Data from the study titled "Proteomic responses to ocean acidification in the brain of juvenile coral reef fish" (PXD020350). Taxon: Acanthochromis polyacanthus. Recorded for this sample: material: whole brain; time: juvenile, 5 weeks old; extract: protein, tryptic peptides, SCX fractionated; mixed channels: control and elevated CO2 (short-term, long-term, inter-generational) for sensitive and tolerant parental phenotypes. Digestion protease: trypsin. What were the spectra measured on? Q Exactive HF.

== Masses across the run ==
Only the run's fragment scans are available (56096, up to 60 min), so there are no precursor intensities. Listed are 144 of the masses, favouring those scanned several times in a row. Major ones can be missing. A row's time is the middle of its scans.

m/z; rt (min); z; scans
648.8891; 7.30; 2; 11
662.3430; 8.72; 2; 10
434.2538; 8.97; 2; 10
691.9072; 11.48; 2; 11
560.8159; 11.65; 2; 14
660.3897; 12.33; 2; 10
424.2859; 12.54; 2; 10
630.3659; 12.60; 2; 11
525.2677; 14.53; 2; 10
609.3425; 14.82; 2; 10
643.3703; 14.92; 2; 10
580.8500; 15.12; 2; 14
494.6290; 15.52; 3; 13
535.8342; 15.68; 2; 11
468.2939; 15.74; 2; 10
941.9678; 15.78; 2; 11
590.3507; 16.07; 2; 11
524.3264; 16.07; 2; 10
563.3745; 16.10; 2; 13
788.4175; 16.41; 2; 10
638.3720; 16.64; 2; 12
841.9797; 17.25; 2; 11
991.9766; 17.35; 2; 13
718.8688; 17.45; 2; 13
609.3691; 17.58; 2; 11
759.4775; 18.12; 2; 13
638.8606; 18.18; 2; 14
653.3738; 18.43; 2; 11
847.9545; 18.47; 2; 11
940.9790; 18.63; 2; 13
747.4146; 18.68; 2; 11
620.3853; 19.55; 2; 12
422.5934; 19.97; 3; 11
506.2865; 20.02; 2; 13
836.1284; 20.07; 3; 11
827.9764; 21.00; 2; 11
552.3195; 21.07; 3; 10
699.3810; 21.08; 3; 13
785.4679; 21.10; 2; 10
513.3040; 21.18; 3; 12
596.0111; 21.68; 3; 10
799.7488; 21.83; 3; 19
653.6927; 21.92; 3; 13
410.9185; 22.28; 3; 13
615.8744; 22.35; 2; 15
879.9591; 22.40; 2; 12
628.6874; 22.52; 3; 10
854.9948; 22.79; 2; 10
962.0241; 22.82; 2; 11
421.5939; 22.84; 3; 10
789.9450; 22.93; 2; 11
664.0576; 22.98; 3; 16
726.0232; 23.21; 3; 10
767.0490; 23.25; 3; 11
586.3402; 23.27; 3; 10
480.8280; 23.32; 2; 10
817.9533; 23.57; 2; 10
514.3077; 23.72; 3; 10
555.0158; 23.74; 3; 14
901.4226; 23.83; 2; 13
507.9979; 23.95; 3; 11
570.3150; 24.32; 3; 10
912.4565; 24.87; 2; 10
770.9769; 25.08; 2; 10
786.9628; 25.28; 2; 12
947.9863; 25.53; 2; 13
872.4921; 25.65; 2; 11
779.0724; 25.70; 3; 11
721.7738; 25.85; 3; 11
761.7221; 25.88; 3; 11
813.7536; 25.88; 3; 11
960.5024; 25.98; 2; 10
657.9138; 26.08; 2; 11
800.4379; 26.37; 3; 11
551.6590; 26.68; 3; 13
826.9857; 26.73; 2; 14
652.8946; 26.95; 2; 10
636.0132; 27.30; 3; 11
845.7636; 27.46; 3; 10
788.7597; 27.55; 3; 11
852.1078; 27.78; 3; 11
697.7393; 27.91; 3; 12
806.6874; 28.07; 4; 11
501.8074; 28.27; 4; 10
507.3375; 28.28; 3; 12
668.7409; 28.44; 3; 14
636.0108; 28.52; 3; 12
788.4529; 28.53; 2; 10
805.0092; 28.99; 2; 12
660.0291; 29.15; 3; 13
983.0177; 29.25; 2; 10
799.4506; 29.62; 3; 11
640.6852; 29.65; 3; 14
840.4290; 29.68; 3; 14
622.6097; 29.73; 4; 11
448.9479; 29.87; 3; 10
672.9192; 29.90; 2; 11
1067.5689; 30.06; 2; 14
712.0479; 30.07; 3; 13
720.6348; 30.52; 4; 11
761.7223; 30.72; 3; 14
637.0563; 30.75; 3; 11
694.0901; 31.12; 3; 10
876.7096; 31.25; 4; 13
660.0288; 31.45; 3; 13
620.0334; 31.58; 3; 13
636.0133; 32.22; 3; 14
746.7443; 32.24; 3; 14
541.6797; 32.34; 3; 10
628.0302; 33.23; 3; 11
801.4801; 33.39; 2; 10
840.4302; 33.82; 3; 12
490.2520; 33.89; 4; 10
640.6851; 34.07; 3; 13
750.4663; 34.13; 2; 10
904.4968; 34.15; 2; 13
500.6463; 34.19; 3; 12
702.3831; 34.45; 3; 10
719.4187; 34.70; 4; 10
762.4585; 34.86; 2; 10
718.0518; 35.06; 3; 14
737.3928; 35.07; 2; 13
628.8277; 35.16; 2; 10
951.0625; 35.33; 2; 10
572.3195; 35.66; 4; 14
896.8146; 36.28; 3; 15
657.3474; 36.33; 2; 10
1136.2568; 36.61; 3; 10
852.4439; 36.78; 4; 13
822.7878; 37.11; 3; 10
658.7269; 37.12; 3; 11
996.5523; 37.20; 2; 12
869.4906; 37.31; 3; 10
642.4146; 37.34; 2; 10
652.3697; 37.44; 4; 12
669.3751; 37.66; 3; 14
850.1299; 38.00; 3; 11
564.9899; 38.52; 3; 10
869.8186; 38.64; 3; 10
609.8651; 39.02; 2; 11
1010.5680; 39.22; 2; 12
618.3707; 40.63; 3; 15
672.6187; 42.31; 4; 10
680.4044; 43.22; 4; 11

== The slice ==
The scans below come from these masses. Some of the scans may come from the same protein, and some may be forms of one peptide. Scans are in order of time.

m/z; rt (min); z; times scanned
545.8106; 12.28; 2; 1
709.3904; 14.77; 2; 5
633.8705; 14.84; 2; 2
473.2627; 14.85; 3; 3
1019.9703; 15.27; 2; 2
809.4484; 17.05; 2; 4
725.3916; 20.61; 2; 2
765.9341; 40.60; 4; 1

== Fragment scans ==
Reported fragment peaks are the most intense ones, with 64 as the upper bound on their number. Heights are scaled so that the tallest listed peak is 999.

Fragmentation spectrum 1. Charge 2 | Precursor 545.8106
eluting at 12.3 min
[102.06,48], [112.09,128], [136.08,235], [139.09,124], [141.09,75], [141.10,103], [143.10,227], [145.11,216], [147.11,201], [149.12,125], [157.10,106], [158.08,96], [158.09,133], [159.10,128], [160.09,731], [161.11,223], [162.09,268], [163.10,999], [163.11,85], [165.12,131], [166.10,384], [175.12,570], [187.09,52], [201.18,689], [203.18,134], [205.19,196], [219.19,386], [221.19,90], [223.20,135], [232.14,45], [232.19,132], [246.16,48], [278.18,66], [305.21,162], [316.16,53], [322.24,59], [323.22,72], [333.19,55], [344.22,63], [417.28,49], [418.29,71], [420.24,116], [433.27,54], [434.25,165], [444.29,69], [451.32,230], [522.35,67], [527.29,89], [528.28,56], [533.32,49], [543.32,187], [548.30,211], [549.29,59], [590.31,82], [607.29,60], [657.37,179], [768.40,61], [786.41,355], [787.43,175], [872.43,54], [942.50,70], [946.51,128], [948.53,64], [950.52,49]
Assignments: 175.12 -> y1; 548.30 -> b2; 543.32 -> y5; 657.37 -> y6; 434.25 -> b1; 305.21 -> cleaved tag; 158.09 -> y1-NH3; 112.09 -> R-NH3 immonium; 333.19 -> y3; 316.16 -> y3-NH3; 102.06 -> E immonium; 232.14 -> y2
Candidate: [iTRAQ8plex]-ENPITGR, fairly confident, 95%
Source protein: Proliferation-associated 2G4, a (A0A3Q1F8X3)

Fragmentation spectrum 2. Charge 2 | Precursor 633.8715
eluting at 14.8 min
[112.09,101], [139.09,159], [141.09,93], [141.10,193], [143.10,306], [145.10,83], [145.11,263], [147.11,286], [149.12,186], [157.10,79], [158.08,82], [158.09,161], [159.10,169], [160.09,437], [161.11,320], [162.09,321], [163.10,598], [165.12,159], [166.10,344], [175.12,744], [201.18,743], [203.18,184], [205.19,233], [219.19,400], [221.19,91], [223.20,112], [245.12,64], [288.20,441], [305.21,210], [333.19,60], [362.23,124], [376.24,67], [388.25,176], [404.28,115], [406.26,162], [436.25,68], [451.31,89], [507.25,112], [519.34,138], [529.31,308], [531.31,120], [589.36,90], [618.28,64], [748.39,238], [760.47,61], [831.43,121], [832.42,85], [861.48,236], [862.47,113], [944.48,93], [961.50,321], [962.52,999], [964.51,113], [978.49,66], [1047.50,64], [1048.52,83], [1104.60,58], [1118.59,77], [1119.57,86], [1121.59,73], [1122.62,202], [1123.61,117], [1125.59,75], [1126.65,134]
Assignments: 175.12 -> y1; 748.39 -> y7; 861.48 -> y8; 305.21 -> cleaved tag; 406.26 -> b1; 158.09 -> y1-NH3; 519.34 -> b2; 507.25 -> y5; 112.09 -> R-NH3 immonium; 618.28 -> y6-NH3; 245.12 -> y2-NH3; 760.47 -> b4; 333.19 -> y3
Candidate: [iTRAQ8plex]-TLLQSSASR, confident, 99%
Source protein: Proliferation-associated 2G4, a (A0A3Q1F8X3)

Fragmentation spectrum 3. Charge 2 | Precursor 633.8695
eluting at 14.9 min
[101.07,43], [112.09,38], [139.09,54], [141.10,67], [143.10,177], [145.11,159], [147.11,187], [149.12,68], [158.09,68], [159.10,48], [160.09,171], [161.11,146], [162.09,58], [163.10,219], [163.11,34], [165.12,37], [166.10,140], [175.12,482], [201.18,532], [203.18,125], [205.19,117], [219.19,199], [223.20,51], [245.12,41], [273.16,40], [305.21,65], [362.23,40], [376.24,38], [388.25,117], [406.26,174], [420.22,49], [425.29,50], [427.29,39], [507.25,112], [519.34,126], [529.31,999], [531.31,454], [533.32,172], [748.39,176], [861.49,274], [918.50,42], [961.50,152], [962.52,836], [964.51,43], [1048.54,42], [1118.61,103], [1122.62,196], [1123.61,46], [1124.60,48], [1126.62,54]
Same precursor as scan 2 and at about the same time. Shared peaks include that scan's b1, b2, y1, y5, y7 and y8.
Assignments: 175.12 -> y1; 861.49 -> y8; 748.39 -> y7; 406.26 -> b1; 519.34 -> b2; 507.25 -> y5; 158.09 -> y1-NH3; 420.22 -> y4; 101.07 -> Q immonium; 245.12 -> y2-NH3; 112.09 -> R-NH3 immonium
Candidate: [iTRAQ8plex]-TLLQSSASR, confident, 98%
Source protein: Proliferation-associated 2G4, a (A0A3Q1F8X3)

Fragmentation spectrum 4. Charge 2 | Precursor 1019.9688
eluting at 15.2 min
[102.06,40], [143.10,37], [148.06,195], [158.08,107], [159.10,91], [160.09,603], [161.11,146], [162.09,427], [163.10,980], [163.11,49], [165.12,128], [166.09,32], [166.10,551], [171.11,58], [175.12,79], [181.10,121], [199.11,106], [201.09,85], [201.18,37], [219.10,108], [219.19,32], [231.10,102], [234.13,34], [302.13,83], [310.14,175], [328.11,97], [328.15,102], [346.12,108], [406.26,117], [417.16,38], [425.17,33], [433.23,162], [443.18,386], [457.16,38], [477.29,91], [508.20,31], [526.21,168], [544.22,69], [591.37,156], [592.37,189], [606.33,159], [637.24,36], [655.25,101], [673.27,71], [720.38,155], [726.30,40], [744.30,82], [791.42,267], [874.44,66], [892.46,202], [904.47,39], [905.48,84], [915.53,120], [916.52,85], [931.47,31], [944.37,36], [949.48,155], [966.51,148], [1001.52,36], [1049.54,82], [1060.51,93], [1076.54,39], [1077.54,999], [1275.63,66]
Assignments: 1077.54 -> b8; 443.18 -> internal PTED; 791.42 -> b5; 892.46 -> b6; 148.06 -> y1; 310.14 -> internal PTE-H2O; 606.33 -> b3; 720.38 -> b4; 949.48 -> b7; 406.26 -> b1; 219.10 -> y2; 346.12 -> internal TED; 328.15 -> internal PTE; 328.11 -> internal TED-H2O; 1060.51 -> b8-NH3; 477.29 -> b2; 201.09 -> y2-H2O; 302.13 -> internal TEA; 1049.54 -> a8; 673.27 -> internal PTEDTE; 544.22 -> internal PTEDT; 1275.63 -> b10; 102.06 -> E immonium; 417.16 -> internal DTEA; 931.47 -> b7-H2O
Candidate: [iTRAQ8plex]-TAENATGQPTEDTEAAE, confident, 99%
Source protein: Proliferation-associated 2G4, a (A0A3Q1F8X3)

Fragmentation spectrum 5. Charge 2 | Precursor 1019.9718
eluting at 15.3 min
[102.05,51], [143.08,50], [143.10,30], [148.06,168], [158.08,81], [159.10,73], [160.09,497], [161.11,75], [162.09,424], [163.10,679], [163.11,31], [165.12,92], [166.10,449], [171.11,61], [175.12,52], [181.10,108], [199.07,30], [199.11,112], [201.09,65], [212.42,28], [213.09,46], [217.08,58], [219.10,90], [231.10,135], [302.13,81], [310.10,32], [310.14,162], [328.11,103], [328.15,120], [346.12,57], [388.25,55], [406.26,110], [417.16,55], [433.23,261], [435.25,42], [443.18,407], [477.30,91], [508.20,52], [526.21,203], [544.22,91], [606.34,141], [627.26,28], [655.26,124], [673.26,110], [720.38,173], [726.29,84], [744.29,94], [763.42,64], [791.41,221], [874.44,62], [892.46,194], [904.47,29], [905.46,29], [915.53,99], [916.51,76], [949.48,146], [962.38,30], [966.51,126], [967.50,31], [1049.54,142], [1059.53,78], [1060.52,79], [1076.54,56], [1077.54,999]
The same precursor as scan 4 and at about the same time. Recurring here: scan 4's b3, b4, b5, b6, b7, b8, y1 and y2.
Assignments: 1077.54 -> b8; 443.18 -> internal PTED; 791.41 -> b5; 892.46 -> b6; 720.38 -> b4; 148.06 -> y1; 310.14 -> internal PTE-H2O; 949.48 -> b7; 1049.54 -> a8; 606.34 -> b3; 328.15 -> internal PTE; 673.26 -> internal PTEDTE; 406.26 -> b1; 328.11 -> internal TED-H2O; 544.22 -> internal PTEDT; 477.30 -> b2; 219.10 -> y2; 302.13 -> internal TEA; 1060.52 -> b8-NH3; 1059.53 -> b8-H2O; 201.09 -> y2-H2O; 763.42 -> a5; 874.44 -> b6-H2O; 346.12 -> internal TED; 417.16 -> internal DTEA; 102.05 -> E immonium; 962.38 -> y9
Candidate: [iTRAQ8plex]-TAENATGQPTEDTEAAE, confident, 99%
Source protein: Proliferation-associated 2G4, a (A0A3Q1F8X3)

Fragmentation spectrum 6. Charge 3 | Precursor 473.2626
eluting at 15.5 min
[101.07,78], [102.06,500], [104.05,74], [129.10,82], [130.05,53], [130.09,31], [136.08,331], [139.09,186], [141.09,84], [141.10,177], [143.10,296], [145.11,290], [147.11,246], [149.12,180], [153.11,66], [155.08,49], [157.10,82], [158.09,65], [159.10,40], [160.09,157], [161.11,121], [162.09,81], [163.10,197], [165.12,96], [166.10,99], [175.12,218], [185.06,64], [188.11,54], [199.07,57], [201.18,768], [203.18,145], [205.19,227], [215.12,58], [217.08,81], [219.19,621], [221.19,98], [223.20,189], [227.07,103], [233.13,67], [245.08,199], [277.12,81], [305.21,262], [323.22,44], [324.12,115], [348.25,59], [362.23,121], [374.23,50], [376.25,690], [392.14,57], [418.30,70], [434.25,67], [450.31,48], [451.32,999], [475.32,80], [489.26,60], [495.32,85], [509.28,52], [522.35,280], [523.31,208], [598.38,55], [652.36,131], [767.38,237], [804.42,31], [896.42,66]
Assignments: 451.32 -> y1; 376.25 -> b1; 102.06 -> E immonium; 522.35 -> y2; 305.21 -> cleaved tag; 767.38 -> b4; 523.31 -> b2; 652.36 -> b3; 495.32 -> a2; 896.42 -> b5; 348.25 -> a1; 392.14 -> internal FED
Candidate: [iTRAQ8plex]-AFEDEAK[iTRAQ8plex], confident, 99%
Source protein: Proliferation-associated 2G4, a (A0A3Q1F8X3)

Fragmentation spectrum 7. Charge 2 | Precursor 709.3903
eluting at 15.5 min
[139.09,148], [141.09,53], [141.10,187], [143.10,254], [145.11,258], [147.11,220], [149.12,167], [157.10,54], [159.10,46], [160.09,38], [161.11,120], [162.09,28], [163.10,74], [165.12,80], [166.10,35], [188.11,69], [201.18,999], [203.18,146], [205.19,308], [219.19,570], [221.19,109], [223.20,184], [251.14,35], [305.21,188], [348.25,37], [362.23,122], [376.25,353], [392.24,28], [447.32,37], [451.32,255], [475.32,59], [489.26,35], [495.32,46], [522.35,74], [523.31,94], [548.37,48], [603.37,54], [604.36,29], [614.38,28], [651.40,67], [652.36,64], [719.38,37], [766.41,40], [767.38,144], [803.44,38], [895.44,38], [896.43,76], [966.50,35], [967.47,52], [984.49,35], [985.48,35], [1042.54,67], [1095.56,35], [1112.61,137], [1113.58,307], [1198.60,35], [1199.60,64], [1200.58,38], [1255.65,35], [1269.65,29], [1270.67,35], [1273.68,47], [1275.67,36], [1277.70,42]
Same neutral mass as scan 6, at another charge and at about the same time. Recurring here: that scan's b1, b2, b3, b4, b5, y1 and y2.
Assignments: 376.25 -> b1; 451.32 -> y1; 305.21 -> cleaved tag; 767.38 -> b4; 523.31 -> b2; 896.43 -> b5; 522.35 -> y2; 651.40 -> y3; 1042.54 -> y6; 652.36 -> b3; 967.47 -> b6; 495.32 -> a2; 766.41 -> y4; 348.25 -> a1
Candidate: [iTRAQ8plex]-AFEDEAK[iTRAQ8plex], confident, 99%
Source protein: Proliferation-associated 2G4, a (A0A3Q1F8X3)

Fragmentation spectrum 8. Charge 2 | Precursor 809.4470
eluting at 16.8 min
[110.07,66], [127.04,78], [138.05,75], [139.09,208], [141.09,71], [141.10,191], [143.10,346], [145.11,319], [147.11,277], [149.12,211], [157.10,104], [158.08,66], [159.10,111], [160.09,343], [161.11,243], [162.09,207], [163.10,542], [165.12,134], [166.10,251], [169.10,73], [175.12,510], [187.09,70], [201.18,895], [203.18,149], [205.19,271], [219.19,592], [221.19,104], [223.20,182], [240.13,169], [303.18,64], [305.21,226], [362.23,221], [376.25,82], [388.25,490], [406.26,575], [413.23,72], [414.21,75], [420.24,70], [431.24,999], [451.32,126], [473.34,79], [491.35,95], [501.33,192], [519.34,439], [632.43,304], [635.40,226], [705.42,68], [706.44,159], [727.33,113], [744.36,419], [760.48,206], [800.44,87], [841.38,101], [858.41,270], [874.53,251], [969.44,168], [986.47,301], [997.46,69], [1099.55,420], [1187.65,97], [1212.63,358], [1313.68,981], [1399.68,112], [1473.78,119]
Assignments: 431.24 -> y3; 406.26 -> b1; 175.12 -> y1; 519.34 -> b2; 1099.55 -> y9; 744.36 -> y6; 1212.63 -> y10; 632.43 -> b3; 986.47 -> y8; 858.41 -> y7; 874.53 -> b5; 305.21 -> cleaved tag; 760.48 -> b4; 501.33 -> b2-H2O; 969.44 -> y8-NH3; 727.33 -> y6-NH3; 841.38 -> y7-NH3; 1187.65 -> b8; 491.35 -> a2; 800.44 -> precursor-H2O^2+; 414.21 -> y3-NH3; 303.18 -> y2
Candidate: [iTRAQ8plex]-TIIQNPTDQQR, confident, 99%
Source protein: Proliferation-associated 2G4, a (A0A3Q1F8X3)

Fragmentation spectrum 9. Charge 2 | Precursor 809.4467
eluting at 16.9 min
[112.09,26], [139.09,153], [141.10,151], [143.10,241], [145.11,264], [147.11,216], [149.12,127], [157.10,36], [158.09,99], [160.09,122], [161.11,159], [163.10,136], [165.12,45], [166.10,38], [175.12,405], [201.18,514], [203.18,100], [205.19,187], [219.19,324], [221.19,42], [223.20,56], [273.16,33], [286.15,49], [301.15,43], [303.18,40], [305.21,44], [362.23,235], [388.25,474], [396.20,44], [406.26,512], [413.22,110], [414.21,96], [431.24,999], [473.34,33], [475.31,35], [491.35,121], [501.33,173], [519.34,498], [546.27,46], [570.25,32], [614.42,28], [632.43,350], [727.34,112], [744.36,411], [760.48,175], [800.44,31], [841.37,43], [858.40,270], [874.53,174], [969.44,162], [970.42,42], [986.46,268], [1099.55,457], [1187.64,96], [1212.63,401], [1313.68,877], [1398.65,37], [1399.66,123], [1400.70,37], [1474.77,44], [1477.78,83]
The same precursor as scan 8 and at about the same time. The peaks in common include scan 8's y1, y2, y3, y6, y7, y8, y9 and y10.
Assignments: 431.24 -> y3; 406.26 -> b1; 519.34 -> b2; 1099.55 -> y9; 744.36 -> y6; 175.12 -> y1; 1212.63 -> y10; 632.43 -> b3; 858.40 -> y7; 986.46 -> y8; 760.48 -> b4; 874.53 -> b5; 501.33 -> b2-H2O; 969.44 -> y8-NH3; 491.35 -> a2; 727.34 -> y6-NH3; 413.22 -> y3-H2O; 158.09 -> y1-NH3; 414.21 -> y3-NH3; 286.15 -> y2-NH3; 305.21 -> cleaved tag; 841.37 -> y7-NH3; 303.18 -> y2; 570.25 -> internal PTDQQ; 800.44 -> precursor-H2O^2+; 614.42 -> b3-H2O; 112.09 -> R-NH3 immonium
Candidate: [iTRAQ8plex]-TIIQNPTDQQR, confident, 99%
Source protein: Proliferation-associated 2G4, a (A0A3Q1F8X3)

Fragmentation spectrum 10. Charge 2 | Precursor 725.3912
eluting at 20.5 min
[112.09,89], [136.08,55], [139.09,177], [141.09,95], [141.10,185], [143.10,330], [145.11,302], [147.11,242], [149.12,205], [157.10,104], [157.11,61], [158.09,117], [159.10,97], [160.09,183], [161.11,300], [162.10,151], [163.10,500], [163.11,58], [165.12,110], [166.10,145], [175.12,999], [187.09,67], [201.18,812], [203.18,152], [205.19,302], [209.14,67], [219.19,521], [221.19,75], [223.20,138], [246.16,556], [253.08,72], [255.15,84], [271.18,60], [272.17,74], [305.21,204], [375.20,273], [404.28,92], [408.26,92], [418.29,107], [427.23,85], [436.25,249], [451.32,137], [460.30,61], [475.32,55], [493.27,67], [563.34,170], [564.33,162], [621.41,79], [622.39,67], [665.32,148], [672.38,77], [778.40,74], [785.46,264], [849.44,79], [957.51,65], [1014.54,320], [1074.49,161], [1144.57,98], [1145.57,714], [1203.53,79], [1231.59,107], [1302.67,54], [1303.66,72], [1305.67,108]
Assignments: 175.12 -> y1; 1014.54 -> y10; 785.46 -> y7; 436.25 -> b1; 305.21 -> cleaved tag; 665.32 -> b4; 158.09 -> y1-NH3; 1144.57 -> b9-H2O; 408.26 -> a1; 112.09 -> R-NH3 immonium; 427.23 -> internal IANQ; 849.44 -> b6; 672.38 -> y6; 778.40 -> b5; 493.27 -> b2; 957.51 -> y9; 157.11 -> y1-H2O; 271.18 -> y2-NH3
Candidate: [iTRAQ8plex]-MGGDIANQALR, confident, 99%
Source protein: Proliferation-associated 2G4, a (A0A3Q1F8X3)

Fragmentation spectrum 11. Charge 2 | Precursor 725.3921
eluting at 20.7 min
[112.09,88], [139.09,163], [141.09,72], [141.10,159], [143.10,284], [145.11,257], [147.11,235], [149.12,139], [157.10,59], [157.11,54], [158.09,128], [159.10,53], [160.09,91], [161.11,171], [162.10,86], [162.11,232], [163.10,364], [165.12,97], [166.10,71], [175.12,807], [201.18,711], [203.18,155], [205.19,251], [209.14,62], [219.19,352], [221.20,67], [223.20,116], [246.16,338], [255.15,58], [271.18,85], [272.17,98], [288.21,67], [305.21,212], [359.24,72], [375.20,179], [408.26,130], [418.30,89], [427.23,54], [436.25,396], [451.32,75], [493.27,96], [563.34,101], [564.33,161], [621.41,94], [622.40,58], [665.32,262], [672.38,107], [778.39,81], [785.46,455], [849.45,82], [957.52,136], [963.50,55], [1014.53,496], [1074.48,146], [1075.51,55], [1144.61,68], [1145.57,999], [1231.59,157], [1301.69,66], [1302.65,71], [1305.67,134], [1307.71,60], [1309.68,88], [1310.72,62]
The same precursor as scan 10 and at about the same time. Shared peaks include scan 10's b4, b5, b6, y1, y6, y7, y9 and y10.
Assignments: 175.12 -> y1; 1014.53 -> y10; 785.46 -> y7; 436.25 -> b1; 665.32 -> b4; 305.21 -> cleaved tag; 957.52 -> y9; 408.26 -> a1; 158.09 -> y1-NH3; 672.38 -> y6; 493.27 -> b2; 112.09 -> R-NH3 immonium; 271.18 -> y2-NH3; 849.45 -> b6; 778.39 -> b5; 359.24 -> y3; 288.21 -> y2; 427.23 -> internal IANQ; 157.11 -> y1-H2O
Candidate: [iTRAQ8plex]-MGGDIANQALR, confident, 99%
Source protein: Proliferation-associated 2G4, a (A0A3Q1F8X3)

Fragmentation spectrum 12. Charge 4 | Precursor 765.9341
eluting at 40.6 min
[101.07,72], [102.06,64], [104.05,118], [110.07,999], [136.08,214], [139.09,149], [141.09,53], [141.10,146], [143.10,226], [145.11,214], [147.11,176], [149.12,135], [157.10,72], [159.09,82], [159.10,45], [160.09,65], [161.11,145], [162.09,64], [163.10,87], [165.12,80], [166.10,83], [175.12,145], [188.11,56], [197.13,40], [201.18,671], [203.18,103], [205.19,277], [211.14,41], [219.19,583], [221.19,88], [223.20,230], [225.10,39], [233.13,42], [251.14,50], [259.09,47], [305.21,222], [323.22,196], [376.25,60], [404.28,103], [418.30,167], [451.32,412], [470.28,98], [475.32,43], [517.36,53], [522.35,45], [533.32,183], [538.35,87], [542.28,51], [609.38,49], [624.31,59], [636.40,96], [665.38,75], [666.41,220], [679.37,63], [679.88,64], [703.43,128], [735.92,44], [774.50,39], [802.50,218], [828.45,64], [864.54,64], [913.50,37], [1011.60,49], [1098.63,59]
Assignments: 110.07 -> H immonium; 451.32 -> y1; 305.21 -> cleaved tag; 666.41 -> y4; 802.50 -> b5; 533.32 -> b2; 418.30 -> b1; 703.43 -> b4; 470.28 -> b6^2+; 538.35 -> y2; 864.54 -> y6; 679.88 -> b10^2+ 13C; 828.45 -> b13^2+; 679.37 -> b10^2+; 1098.63 -> y8; 1011.60 -> y7; 609.38 -> y3; 735.92 -> b11^2+; 774.50 -> a5; 913.50 -> b15^2+
Candidate: [iTRAQ8plex]-IDLGVHVDGFIANVAHSFVVGASK[iTRAQ8plex], confident, 99%
Source protein: Proliferation-associated 2G4, a (A0A3Q1F8X3)

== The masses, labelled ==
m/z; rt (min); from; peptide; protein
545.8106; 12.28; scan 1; [iTRAQ8plex]-ENPITGR; Proliferation-associated 2G4, a (A0A3Q1F8X3)
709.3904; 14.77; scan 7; [iTRAQ8plex]-AFEDEAK[iTRAQ8plex]; Proliferation-associated 2G4, a (A0A3Q1F8X3)
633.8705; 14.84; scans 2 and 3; [iTRAQ8plex]-TLLQSSASR; Proliferation-associated 2G4, a (A0A3Q1F8X3)
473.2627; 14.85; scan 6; [iTRAQ8plex]-AFEDEAK[iTRAQ8plex]; Proliferation-associated 2G4, a (A0A3Q1F8X3)
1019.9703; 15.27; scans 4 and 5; [iTRAQ8plex]-TAENATGQPTEDTEAAE; Proliferation-associated 2G4, a (A0A3Q1F8X3)
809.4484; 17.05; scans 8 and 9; [iTRAQ8plex]-TIIQNPTDQQR; Proliferation-associated 2G4, a (A0A3Q1F8X3)
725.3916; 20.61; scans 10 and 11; [iTRAQ8plex]-MGGDIANQALR; Proliferation-associated 2G4, a (A0A3Q1F8X3)
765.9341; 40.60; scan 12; [iTRAQ8plex]-IDLGVHVDGFIANVAHSFVVGASK[iTRAQ8plex]; Proliferation-associated 2G4, a (A0A3Q1F8X3)

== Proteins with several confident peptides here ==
- Scans 1, 2, 3, 4, 5, 6, 7, 8, 9, 10, 11 and 12: 7 peptides of Proliferation-associated 2G4, a (A0A3Q1F8X3). These scans cover residues 21-31, 106-136, 198-208, 280-286, 354-362 and 375-391 of its 391 residues.